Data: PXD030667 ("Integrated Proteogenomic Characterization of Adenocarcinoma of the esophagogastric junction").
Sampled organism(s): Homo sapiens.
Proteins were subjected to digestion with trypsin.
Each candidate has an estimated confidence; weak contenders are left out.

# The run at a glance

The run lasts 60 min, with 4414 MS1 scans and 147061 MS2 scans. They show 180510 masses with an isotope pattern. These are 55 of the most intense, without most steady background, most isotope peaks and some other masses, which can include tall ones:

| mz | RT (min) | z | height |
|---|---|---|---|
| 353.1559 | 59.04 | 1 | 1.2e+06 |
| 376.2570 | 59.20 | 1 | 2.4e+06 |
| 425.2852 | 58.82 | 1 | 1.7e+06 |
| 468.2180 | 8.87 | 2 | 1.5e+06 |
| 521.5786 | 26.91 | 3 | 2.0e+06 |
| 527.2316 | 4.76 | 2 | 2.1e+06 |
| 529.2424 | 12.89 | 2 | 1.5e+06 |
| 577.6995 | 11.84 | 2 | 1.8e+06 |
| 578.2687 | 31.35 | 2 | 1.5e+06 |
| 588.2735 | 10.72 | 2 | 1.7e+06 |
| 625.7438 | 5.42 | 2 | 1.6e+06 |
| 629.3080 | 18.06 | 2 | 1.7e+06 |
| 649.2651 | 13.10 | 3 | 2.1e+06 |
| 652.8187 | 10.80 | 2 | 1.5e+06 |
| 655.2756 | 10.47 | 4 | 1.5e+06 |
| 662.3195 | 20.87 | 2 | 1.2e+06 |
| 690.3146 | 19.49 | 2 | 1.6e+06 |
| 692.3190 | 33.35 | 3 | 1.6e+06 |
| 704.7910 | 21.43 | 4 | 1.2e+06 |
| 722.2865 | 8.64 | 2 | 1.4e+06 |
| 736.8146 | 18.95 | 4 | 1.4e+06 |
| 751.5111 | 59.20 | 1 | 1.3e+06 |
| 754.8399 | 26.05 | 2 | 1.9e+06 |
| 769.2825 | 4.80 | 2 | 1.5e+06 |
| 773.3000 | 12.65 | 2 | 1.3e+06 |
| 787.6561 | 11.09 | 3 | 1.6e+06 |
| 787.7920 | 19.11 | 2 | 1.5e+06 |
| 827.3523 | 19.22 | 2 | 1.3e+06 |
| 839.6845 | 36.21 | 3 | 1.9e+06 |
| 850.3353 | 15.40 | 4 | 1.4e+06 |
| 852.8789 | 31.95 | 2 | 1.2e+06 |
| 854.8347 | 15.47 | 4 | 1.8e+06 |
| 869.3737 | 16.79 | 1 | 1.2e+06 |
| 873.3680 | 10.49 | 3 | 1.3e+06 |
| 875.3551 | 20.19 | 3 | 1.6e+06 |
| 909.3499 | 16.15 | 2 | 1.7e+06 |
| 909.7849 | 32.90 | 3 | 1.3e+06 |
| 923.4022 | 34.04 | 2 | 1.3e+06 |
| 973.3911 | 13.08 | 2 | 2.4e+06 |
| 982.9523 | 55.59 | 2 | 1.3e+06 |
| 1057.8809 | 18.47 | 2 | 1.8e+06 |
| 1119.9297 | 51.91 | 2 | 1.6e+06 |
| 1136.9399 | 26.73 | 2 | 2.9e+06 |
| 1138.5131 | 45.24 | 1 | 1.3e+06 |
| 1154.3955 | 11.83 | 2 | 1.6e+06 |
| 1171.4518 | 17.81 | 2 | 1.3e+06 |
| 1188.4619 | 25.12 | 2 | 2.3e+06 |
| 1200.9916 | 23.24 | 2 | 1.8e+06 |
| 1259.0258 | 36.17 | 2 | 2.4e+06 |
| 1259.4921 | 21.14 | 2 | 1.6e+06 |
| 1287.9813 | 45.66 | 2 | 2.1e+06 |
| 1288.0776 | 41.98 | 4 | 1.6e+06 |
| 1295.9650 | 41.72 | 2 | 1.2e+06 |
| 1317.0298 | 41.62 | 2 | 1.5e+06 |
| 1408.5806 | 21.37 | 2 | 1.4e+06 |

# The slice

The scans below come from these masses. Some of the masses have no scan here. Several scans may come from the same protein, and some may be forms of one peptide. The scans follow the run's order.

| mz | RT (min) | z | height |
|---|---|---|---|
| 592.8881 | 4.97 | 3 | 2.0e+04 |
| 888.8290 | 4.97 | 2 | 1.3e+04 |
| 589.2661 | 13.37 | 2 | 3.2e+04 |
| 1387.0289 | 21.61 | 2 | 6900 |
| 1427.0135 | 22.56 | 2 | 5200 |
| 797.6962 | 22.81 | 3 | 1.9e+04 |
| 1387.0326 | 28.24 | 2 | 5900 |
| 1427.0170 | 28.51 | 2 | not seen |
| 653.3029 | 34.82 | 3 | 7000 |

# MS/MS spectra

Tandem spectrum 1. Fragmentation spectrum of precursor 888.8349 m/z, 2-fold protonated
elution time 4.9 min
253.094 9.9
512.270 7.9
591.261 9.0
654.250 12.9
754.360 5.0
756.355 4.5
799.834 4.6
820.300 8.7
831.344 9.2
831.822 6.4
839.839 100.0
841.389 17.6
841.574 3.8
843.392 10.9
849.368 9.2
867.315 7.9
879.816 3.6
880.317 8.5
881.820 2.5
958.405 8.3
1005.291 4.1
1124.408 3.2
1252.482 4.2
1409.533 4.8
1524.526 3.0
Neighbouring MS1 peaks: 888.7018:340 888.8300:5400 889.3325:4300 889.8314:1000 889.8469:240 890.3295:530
Assignments: y7 (754.360), y8 +S (841.389), y13 (1409.533), y15 2+ +DD (820.300), b2 +HD (253.094), b6 (654.250), b9-H2O (1005.291), precursor-H3PO4 2+ (839.839), precursor-H2O 2+ (879.816), precursor-NH3 2+ (880.317)
Call: HDDGTQS(ph)DSENAGAHR
Reliability: strong
Alternatives: none close
Source protein: Centrosomal protein of 170 kDa (CEP170, Q5SW79)

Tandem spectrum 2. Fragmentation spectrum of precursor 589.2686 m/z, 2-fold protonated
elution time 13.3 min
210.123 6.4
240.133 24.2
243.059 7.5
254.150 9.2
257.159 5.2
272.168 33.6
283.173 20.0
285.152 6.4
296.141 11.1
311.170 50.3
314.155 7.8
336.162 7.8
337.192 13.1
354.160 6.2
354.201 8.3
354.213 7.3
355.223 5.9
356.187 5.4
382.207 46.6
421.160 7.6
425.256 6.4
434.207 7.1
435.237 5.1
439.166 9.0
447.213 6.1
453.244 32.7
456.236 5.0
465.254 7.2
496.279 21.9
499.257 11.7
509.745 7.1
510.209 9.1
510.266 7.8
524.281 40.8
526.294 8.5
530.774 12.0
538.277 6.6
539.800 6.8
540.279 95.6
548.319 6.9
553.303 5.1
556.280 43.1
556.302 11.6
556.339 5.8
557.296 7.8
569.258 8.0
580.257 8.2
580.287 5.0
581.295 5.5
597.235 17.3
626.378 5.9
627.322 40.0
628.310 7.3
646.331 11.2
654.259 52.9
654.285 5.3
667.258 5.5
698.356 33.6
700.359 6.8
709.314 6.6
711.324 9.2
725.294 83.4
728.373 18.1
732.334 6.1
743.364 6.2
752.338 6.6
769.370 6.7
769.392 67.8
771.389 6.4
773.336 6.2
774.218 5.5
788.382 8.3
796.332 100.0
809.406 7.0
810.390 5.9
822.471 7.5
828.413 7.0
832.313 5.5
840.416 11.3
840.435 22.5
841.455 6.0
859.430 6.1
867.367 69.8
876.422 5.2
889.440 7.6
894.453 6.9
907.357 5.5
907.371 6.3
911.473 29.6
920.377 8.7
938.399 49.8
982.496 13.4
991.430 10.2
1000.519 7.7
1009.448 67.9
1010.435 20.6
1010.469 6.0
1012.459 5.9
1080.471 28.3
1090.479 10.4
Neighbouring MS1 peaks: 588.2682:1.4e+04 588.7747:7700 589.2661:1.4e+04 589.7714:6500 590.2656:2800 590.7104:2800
Assignments: y2 +PR (272.168), y3 +S(ph) (439.166), y4 +A (510.209), y5 +S (597.235), y6 +G (654.259), y7 +A (725.294), y8 +A (796.332), y9 +A (867.367), y10 +A (938.399), y11 +A (1009.448), y12 +A (1080.471), b3 +PAA (240.133), b4 +A (311.170), b5 +A (382.207), b6 +A (453.244), b7 +A (524.281), b8 +G (581.295), y3-H2O (421.160), y5-H3PO4 (499.257), y6-H3PO4 (556.280), y7-H3PO4 (627.322), y8-H3PO4 (698.356), y9-H3PO4 (769.392), y10-H3PO4 (840.435), y11-H3PO4 (911.473), y11-H2O (991.430), y11-H3PO4 2+ (456.236), y12-H3PO4 (982.496), b6-H2O (435.237), a5 (354.213), a8 (553.303), precursor-H3PO4 2+ (540.279), precursor-H2O 2+ (580.257), internal AAAA (285.152)
Call: PAAAAAAGSAS(ph)PR
Reliability: strong
Alternatives: none close
Source protein: ATPase WRNIP1 (WRNIP1, Q96S55)

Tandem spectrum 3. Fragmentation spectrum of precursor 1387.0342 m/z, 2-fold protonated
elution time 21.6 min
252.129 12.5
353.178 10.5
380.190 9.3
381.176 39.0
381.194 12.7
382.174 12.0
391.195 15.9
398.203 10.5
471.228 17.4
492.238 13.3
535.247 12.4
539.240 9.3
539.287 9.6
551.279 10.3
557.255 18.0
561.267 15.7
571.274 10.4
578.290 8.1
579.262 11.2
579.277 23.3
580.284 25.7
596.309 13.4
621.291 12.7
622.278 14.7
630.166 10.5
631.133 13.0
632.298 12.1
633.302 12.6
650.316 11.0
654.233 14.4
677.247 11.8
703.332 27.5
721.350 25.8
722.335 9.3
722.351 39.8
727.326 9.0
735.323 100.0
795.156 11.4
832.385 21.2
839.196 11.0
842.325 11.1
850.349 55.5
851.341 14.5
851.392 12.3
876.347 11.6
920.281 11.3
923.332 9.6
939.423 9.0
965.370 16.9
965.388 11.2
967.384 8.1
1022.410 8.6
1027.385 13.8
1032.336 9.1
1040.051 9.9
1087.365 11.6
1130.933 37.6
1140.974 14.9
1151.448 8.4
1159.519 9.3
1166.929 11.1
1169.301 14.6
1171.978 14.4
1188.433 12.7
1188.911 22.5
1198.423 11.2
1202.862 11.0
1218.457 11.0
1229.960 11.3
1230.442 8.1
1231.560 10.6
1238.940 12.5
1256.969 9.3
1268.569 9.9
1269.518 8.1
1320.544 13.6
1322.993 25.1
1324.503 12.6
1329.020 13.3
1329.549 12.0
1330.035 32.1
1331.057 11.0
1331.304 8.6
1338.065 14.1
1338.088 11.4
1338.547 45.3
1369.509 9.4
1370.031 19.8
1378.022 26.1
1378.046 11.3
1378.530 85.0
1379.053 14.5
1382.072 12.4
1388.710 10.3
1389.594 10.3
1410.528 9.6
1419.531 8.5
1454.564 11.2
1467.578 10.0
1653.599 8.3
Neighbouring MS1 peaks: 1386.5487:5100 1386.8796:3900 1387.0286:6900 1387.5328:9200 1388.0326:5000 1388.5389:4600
Assignments: y3 +ESR (391.195), y4 +T (492.238), y5 +E (621.291), y7 +GG (735.323), y8 +D (850.349), y9 +D (965.388), y10 +G (1022.410), y11 +E (1151.448), y23 2+ (1188.433), y24 2+ +T (1238.940), y26 2+ +PA (1322.993), b4 (398.203), b6 +PT (596.309), y24-H2O 2+ (1229.960), y24-NH3 2+ (1230.442), b4-H2O (380.190), b4-NH3 (381.176), b6-H2O (578.290), b6-NH3 (579.277), b7-NH3 (650.316), b8-NH3 (721.350), b14-NH3 (1419.531), precursor-H3PO4 2+ (1338.065), precursor-H2O 2+ (1378.022), precursor-NH3 2+ (1378.530), internal PTAAES (557.255)
Call: QPATPTAAESS(ph)EGEGEEGDDGGETESR
Reliability: weak
Alternatives: QPATPTAAES(ph)SEGEGEEGDDGGETESR [weak]
Source protein: ATPase WRNIP1 (WRNIP1, Q96S55)

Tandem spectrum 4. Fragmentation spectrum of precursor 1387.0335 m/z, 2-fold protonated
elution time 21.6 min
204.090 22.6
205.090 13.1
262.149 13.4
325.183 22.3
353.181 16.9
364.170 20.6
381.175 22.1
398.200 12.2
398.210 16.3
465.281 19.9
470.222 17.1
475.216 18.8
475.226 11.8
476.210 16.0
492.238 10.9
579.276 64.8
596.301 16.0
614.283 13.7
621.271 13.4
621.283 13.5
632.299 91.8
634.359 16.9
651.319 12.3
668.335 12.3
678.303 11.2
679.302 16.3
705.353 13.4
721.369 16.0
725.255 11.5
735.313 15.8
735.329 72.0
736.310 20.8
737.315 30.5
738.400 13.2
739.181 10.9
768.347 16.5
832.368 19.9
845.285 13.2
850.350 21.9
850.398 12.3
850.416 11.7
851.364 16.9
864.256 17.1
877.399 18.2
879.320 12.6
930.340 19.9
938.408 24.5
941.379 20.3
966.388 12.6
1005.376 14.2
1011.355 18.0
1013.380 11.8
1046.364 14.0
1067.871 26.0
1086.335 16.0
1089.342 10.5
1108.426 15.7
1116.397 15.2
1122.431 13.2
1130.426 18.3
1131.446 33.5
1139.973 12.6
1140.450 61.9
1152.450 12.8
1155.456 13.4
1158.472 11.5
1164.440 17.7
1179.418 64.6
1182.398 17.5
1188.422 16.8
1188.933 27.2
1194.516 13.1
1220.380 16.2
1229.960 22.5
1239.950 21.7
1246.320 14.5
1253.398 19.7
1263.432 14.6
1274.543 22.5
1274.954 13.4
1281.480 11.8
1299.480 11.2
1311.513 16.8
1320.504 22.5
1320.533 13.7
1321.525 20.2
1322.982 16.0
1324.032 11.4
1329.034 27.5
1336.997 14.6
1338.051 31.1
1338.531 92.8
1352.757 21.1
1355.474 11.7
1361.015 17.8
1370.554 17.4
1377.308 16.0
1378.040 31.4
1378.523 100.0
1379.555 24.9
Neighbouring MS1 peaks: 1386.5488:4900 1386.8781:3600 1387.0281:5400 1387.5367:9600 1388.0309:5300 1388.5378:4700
Assignments: y2 +SR (262.149), y4 +TE (492.238), y5 +E (621.283), y6 +G (678.303), y7 +G (735.329), y8 +D (850.350), y23 2+ (1188.422), y26 2+ +PAT (1322.982), b4 (398.200), b6 +PT (596.301), y4-NH3 (475.216), y10-NH3 (1005.376), y14-NH3 2+ (725.255), y23-H2O 2+ (1179.418), y24-H2O 2+ (1229.960), b4-NH3 (381.175), b6-NH3 (579.276), b9-NH3 (850.398), precursor-H3PO4 2+ (1338.051), precursor-H2O 2+ (1378.040), precursor-NH3 2+ (1378.523), internal PTAAE (470.222), y23 2+ 13C (1188.933)
Call: QPATPTAAESS(ph)EGEGEEGDDGGETESR
Reliability: weak
Alternatives: QPATPTAAES(ph)SEGEGEEGDDGGETESR [weak]
Source protein: ATPase WRNIP1 (WRNIP1, Q96S55)

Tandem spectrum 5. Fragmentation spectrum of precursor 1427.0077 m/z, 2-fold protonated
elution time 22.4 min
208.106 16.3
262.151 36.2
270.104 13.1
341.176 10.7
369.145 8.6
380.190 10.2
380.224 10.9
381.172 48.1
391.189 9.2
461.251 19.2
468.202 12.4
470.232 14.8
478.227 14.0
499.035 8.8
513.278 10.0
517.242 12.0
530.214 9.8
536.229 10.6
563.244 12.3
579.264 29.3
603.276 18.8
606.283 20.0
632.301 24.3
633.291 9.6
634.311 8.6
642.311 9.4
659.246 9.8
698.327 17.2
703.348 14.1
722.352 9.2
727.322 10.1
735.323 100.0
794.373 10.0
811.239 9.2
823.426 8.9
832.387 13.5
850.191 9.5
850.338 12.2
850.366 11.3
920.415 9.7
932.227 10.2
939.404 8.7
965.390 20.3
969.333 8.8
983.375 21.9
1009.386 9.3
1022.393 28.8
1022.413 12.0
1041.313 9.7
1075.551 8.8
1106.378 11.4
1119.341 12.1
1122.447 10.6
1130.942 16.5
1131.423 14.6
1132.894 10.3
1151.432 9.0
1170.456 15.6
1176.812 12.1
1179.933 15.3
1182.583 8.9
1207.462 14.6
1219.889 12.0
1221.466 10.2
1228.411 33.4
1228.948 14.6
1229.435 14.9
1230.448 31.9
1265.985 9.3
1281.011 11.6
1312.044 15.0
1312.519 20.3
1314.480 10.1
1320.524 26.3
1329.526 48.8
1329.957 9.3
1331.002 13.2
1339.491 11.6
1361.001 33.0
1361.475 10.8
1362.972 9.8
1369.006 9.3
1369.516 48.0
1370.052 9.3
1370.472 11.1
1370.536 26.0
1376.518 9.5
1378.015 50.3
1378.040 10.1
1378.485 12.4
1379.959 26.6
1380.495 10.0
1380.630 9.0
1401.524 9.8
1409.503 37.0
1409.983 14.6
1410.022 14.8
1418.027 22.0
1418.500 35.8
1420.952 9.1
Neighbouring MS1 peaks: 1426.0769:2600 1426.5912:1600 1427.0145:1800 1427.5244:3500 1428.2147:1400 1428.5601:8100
Assignments: y2 +SR (262.151), y3 +E (391.189), y7 (735.323), y8 +D (850.366), y9 +D (965.390), y10 +G (1022.393), y11 +E (1151.432), y23 2+ (1228.411), y25 2+ +AT (1314.480), y26 2+ +P (1362.972), y5-H2O (603.276), y23-NH3 2+ (1219.889), b2-H2O (208.106), b4-H2O (380.190), b4-NH3 (381.172), b5-NH3 (478.227), b6-NH3 (579.264), b13-NH3 (1370.472), precursor-H3PO4 2+ (1378.040), precursor-H2O 2+ (1418.027), precursor-NH3 2+ (1418.500)
Call: QPATPTAAES(ph)S(ph)EGEGEEGDDGGETESR
Reliability: weak
Alternatives: QPATPT(ph)AAES(ph)SEGEGEEGDDGGETESR [very weak]; QPATPT(ph)AAESS(ph)EGEGEEGDDGGETESR [very weak]
Source protein: ATPase WRNIP1 (WRNIP1, Q96S55)

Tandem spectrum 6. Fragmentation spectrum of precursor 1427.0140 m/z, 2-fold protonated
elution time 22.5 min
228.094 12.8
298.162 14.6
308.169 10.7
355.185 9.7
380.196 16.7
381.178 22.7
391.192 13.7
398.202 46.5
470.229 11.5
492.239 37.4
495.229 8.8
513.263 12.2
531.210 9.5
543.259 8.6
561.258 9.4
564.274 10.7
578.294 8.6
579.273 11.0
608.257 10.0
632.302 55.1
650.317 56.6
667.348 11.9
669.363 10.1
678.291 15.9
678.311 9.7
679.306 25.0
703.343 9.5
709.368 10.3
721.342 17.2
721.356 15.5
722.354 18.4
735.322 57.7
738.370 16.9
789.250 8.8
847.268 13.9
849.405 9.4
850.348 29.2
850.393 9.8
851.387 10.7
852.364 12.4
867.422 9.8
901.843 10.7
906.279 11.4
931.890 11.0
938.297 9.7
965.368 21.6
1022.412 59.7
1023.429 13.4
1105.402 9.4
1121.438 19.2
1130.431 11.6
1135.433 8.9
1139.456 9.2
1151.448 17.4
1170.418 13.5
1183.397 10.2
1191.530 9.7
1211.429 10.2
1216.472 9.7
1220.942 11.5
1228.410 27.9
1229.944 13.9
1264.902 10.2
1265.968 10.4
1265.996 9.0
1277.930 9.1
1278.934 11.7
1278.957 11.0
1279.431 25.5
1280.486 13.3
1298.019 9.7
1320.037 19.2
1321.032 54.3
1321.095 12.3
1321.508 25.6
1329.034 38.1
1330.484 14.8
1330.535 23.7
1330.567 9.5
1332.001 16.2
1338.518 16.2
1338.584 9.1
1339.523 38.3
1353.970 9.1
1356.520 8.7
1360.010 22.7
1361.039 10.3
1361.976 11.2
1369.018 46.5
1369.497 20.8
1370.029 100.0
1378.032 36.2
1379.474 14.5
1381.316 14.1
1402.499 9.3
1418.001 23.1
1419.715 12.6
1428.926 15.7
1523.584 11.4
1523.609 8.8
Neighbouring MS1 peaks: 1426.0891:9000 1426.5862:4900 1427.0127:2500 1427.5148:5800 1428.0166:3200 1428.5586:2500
Assignments: y3 +ESR (391.192), y4 +T (492.239), y6 +GE (678.311), y7 +G (735.322), y8 +D (850.348), y9 +D (965.368), y10 +G (1022.412), y11 +E (1151.448), y12 +E (1280.486), y15 +GEG (1523.584), y23 2+ (1228.410), y24 2+ +T (1278.934), b4 (398.202), b7 +PTA (667.348), b8 +A (738.370), b9 +E (867.422), b12 +S(ph)S(ph)E (1330.484), y24-H3PO4 2+ (1229.944), y26-H2O 2+ (1353.970), b4-H2O (380.196), b4-NH3 (381.178), b6-H2O (578.294), b6-NH3 (579.273), b7-NH3 (650.317), b8-NH3 (721.356), b9-H2O (849.405), b9-NH3 (850.393), b11-H2O (1183.397), b13-H2O (1369.497), precursor-H3PO4 2+ (1378.032), precursor-H2O 2+ (1418.001), y24 2+ 13C (1279.431)
Call: QPATPTAAES(ph)S(ph)EGEGEEGDDGGETESR
Reliability: very strong
Alternatives: none close
Source protein: ATPase WRNIP1 (WRNIP1, Q96S55)

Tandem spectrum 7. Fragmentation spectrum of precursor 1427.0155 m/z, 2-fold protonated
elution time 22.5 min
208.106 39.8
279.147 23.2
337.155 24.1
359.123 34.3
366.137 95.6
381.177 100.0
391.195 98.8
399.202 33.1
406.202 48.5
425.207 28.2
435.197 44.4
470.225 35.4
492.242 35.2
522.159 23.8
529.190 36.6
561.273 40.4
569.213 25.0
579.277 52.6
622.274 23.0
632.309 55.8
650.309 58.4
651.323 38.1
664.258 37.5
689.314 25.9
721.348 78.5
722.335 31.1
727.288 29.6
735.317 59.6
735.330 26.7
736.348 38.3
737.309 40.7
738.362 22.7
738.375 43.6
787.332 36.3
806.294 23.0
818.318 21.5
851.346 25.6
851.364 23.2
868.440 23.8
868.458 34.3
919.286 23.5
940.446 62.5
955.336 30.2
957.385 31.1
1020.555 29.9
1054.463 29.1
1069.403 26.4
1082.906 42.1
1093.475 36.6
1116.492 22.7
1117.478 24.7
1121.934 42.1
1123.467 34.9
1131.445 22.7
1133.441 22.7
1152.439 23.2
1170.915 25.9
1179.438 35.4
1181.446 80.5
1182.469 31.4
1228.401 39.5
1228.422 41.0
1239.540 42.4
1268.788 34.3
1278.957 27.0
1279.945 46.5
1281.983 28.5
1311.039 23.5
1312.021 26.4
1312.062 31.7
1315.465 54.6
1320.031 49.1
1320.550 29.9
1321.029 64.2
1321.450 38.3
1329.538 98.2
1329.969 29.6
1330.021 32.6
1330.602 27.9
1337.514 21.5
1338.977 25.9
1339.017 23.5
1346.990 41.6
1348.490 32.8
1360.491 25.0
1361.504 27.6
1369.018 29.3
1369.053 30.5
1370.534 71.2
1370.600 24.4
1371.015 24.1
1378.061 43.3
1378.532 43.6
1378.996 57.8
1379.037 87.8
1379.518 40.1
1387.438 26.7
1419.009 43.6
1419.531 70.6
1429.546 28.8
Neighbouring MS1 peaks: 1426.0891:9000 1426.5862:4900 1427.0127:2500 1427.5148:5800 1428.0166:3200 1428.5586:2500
Same precursor as scan 6 and at about the same time. Recurring here: that scan's b8, y3, y4, y7, y23 2+ and y24 2+.
Assignments: y3 +ESR (391.195), y4 +T (492.242), y7 +GGE (735.330), y13 (1337.514), y23 2+ (1228.422), y24 2+ +T (1278.957), b8 (738.375), y11-H2O (1133.441), y23-H3PO4 2+ (1179.438), b2-H2O (208.106), b3-H2O (279.147), b4-NH3 (381.177), b6-NH3 (579.277), b8-NH3 (721.348)
Call: QPATPTAAES(ph)S(ph)EGEGEEGDDGGETESR
Reliability: strong
Alternatives: none close
Source protein: ATPase WRNIP1 (WRNIP1, Q96S55)

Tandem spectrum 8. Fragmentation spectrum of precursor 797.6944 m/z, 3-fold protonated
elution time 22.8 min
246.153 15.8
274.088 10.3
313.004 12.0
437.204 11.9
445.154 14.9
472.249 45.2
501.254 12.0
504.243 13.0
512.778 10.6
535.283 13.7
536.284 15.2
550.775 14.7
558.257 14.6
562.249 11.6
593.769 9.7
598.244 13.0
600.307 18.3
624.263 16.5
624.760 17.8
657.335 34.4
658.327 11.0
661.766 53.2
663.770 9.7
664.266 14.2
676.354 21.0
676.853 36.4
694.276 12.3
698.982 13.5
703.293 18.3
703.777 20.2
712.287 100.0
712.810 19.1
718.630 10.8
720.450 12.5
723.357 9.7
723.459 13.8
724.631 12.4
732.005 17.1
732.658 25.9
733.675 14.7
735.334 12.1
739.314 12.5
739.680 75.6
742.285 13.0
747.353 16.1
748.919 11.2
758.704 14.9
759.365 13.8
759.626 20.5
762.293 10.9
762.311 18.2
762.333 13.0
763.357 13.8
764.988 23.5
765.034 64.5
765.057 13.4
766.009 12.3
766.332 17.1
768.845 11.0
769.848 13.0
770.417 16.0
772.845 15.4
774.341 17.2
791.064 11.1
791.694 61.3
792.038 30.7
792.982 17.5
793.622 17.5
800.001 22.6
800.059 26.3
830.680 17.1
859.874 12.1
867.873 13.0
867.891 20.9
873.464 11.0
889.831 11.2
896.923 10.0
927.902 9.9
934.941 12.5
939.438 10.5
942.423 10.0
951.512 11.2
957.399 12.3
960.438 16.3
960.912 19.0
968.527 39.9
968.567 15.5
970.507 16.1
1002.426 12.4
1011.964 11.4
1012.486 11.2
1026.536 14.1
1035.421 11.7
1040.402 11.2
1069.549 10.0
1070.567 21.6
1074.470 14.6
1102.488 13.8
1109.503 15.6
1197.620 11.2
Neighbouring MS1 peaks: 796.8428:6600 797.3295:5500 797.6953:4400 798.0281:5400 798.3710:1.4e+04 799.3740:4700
Assignments: y2 +AR (246.153), y4 +PE (472.249), y5 +Q (600.307), y6 +G (657.335), y7 +L (770.417), y9 +PT (968.527), y10 +T (1069.549), y10 2+ (535.283), y11 +Q (1197.620), y13 2+ +PG (676.354), y16 2+ +HHS(ph) (896.923), y20 3+ (739.680), b8 2+ (437.204), b9 +S(ph) (1040.402), b12 2+ +PGQ (661.766), b13 2+ +T (712.287), b16 2+ +PTL (867.891), b18 2+ +GQ (960.438), y18-NH3 2+ (1002.426), b9-H3PO4 (942.423), b13-H2O 2+ (703.293), b13-NH3 2+ (703.777), precursor-H3PO4 3+ (765.034), precursor-H2O 3+ (791.694), precursor-NH3 3+ (792.038)
Call: SSPVNNHHS(ph)PGQTPTLGQPEAR
Reliability: moderate
Alternatives: SS(ph)PVNNHHSPGQTPTLGQPEAR [very weak]; S(ph)SPVNNHHSPGQTPTLGQPEAR [very weak]
Source protein: Centrosomal protein of 170 kDa (CEP170, Q5SW79) (or a close relative)

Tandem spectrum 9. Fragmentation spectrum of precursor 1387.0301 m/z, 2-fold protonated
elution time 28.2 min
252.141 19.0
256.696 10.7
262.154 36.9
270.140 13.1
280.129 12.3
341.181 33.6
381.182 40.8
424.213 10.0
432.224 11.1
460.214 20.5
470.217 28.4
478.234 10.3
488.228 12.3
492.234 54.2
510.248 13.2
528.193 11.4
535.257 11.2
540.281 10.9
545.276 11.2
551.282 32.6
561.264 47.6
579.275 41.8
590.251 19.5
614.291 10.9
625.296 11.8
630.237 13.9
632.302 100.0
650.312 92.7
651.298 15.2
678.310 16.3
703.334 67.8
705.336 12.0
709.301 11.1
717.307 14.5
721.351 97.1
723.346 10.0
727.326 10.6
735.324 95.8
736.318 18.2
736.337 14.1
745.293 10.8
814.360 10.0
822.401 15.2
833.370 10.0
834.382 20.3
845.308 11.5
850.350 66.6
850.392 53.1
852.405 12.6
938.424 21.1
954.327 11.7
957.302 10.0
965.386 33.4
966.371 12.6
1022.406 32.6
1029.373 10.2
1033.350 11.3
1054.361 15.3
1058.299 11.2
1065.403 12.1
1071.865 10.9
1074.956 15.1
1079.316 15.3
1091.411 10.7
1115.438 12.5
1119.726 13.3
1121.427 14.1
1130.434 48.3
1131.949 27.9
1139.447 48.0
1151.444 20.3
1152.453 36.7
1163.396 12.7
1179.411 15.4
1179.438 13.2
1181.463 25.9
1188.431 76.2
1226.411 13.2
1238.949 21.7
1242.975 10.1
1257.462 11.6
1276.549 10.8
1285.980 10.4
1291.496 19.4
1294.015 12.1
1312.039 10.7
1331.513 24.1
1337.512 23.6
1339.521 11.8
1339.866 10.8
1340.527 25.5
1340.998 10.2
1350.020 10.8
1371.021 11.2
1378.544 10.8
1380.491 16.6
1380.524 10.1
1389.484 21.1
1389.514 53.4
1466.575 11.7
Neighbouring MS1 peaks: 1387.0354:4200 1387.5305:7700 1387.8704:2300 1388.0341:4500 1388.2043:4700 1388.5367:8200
Against scan 6, the neutral mass is about 79.97 Da lighter. The peaks in common include scan 6's y4, y6, y7, y8, y9, y10 and y11. Moved by the same mass, divided by the ion's charge: that scan's y23 2+ to 1188.431, y24 2+ to 1238.949.
Assignments: y2 +SR (262.154), y4 +TE (492.234), y6 +GE (678.310), y7 +G (735.324), y8 +D (850.350), y9 +D (965.386), y10 +G (1022.406), y11 +E (1151.444), y13 +GE (1337.512), y14 +E (1466.575), y23 2+ (1188.431), y24 2+ +T (1238.949), y7-H2O (717.307), y23-H3PO4 2+ (1139.447), y23-H2O 2+ (1179.438), b3-NH3 (280.129), b4-NH3 (381.182), b5-NH3 (478.234), b6-NH3 (579.275), b7-NH3 (650.312), b8-NH3 (721.351), b9-NH3 (850.392), precursor-NH3 2+ (1378.544), internal PTAA (341.181)
Call: QPATPTAAESS(ph)EGEGEEGDDGGETESR
Reliability: weak
Alternatives: QPATPTAAES(ph)SEGEGEEGDDGGETESR [very weak]
Source protein: ATPase WRNIP1 (WRNIP1, Q96S55)

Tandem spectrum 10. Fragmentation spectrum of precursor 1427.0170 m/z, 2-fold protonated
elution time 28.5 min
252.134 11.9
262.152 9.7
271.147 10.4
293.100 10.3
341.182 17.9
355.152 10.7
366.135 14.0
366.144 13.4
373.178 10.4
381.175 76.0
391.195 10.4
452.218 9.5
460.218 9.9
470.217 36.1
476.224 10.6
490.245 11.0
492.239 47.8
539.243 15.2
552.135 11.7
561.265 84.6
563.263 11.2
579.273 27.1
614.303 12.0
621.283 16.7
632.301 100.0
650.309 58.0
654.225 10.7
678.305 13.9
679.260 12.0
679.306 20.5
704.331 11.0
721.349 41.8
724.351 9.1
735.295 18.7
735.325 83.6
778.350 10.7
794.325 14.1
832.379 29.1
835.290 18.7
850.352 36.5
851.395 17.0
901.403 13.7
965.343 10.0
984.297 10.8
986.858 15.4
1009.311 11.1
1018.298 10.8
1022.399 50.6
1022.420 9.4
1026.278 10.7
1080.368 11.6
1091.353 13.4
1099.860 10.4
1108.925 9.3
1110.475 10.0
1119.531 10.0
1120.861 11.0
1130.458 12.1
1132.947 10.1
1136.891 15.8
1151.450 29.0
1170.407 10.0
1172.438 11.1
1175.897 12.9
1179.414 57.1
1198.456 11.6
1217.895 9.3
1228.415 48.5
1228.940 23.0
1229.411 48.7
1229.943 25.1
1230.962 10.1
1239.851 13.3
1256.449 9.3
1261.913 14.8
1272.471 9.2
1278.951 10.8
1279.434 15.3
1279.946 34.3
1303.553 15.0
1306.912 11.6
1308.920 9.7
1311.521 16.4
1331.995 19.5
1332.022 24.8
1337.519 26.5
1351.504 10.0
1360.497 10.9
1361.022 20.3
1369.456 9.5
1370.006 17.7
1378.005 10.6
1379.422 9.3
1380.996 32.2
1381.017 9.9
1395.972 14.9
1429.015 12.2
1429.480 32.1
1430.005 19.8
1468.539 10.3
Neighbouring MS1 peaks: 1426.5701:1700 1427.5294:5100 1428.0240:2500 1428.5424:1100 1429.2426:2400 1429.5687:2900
Same precursor as scan 7, but 6 min later. The peaks in common include scan 7's y3, y4, y7, y13, y23 2+ and y24 2+.
Assignments: y2 +SR (262.152), y3 +E (391.195), y4 +T (492.239), y5 +E (621.283), y6 +G (678.305), y7 +G (735.325), y8 +D (850.352), y10 +GD (1022.399), y11 +E (1151.450), y13 +GE (1337.519), y23 2+ (1228.415), y24 2+ +T (1278.951), y3-H2O (373.178), y21-H3PO4 2+ (1080.368), y21-NH3 2+ (1120.861), y23-H3PO4 2+ (1179.414), y24-H3PO4 2+ (1229.943), b4-NH3 (381.175), b6-NH3 (579.273), b7-NH3 (650.309), b8-NH3 (721.349), b13-H2O (1369.456), precursor-H3PO4 2+ (1378.005), internal PTAA (341.182)
Call: QPATPTAAES(ph)S(ph)EGEGEEGDDGGETESR
Reliability: very strong
Alternatives: none close
Source protein: ATPase WRNIP1 (WRNIP1, Q96S55)

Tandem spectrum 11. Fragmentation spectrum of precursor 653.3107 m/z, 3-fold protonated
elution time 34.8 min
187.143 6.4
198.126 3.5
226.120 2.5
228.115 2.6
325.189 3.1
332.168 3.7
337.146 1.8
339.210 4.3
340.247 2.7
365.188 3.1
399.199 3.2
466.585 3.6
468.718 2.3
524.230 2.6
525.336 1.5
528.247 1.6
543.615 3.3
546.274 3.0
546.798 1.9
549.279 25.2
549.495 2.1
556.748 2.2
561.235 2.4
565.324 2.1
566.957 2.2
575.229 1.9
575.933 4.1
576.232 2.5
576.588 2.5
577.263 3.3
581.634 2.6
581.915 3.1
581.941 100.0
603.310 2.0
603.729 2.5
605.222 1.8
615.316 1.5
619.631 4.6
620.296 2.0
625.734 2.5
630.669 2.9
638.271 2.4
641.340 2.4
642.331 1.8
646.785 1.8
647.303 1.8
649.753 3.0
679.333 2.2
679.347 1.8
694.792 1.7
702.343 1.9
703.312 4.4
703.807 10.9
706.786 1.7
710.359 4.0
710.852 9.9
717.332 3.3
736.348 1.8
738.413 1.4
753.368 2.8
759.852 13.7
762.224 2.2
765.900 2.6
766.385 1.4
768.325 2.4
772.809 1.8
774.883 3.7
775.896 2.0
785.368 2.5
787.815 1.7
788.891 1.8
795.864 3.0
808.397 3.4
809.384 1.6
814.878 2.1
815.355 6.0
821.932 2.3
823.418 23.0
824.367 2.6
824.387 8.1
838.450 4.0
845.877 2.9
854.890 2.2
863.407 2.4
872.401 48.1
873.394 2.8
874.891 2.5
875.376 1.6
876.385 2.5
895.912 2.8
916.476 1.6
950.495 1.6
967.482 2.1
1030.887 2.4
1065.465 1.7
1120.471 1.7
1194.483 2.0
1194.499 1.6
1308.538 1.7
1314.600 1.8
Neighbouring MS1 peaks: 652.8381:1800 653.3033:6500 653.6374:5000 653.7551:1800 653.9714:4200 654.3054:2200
Assignments: y4 (528.247), y5 +L (641.340), y7 2+ +KS(ph) (468.718), y8 +E (1065.465), y9 +E (1194.499), y10 +N (1308.538), y11 2+ +P (703.312), y12 2+ +L (759.852), y14 2+ +PQ (872.401), y14 3+ (581.941), y15 3+ +L (619.631), y6-H3PO4 (710.359), y7-H3PO4 (838.450), y8-H3PO4 (967.482), y8-H2O 2+ (524.230), y11-NH3 2+ (694.792), y12-H3PO4 2+ (710.852), y13-H3PO4 2+ (774.883), y13-NH3 2+ (815.355), y14-H3PO4 2+ (823.418), y14-H2O 2+ (863.407), b14-H2O 2+ (814.878), a2 (187.143), precursor-H2O 3+ (647.303), internal PQLPNE (679.333)
Call: TLPQLPNEEKS(ph)LESHR
Reliability: strong
Alternatives: none close
Source protein: Centrosomal protein of 170 kDa (CEP170, Q5SW79)

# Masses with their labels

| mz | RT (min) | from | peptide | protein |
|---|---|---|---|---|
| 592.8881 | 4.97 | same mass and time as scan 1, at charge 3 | HDDGTQS(ph)DSENAGAHR | CEP170 |
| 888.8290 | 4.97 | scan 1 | HDDGTQS(ph)DSENAGAHR | CEP170 |
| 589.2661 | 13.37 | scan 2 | PAAAAAAGSAS(ph)PR | WRNIP1 |
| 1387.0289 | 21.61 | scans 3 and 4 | QPATPTAAESS(ph)EGEGEEGDDGGETESR (site uncertain) | WRNIP1 |
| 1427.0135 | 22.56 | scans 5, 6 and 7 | QPATPTAAES(ph)S(ph)EGEGEEGDDGGETESR | WRNIP1 |
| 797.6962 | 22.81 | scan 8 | SSPVNNHHS(ph)PGQTPTLGQPEAR (site uncertain) | CEP170 (or a close relative) |
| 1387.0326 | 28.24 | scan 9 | QPATPTAAESS(ph)EGEGEEGDDGGETESR (site uncertain) | WRNIP1 |
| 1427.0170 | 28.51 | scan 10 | QPATPTAAES(ph)S(ph)EGEGEEGDDGGETESR | WRNIP1 |
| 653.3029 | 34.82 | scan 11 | TLPQLPNEEKS(ph)LESHR | CEP170 |

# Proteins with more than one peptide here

- Scans 1, 8 and 11: 3 peptides of Centrosomal protein of 170 kDa (CEP170, Q5SW79). These scans cover residues 373-388, 644-659 and 1521-1542 of its 1584 residues. 1 of the peptides could also come from a close relative.
- Scans 2, 3, 4, 5, 6, 7, 9 and 10: 2 peptides of ATPase WRNIP1 (WRNIP1, Q96S55). These scans cover residues 82-108 and 143-155 of its 665 residues.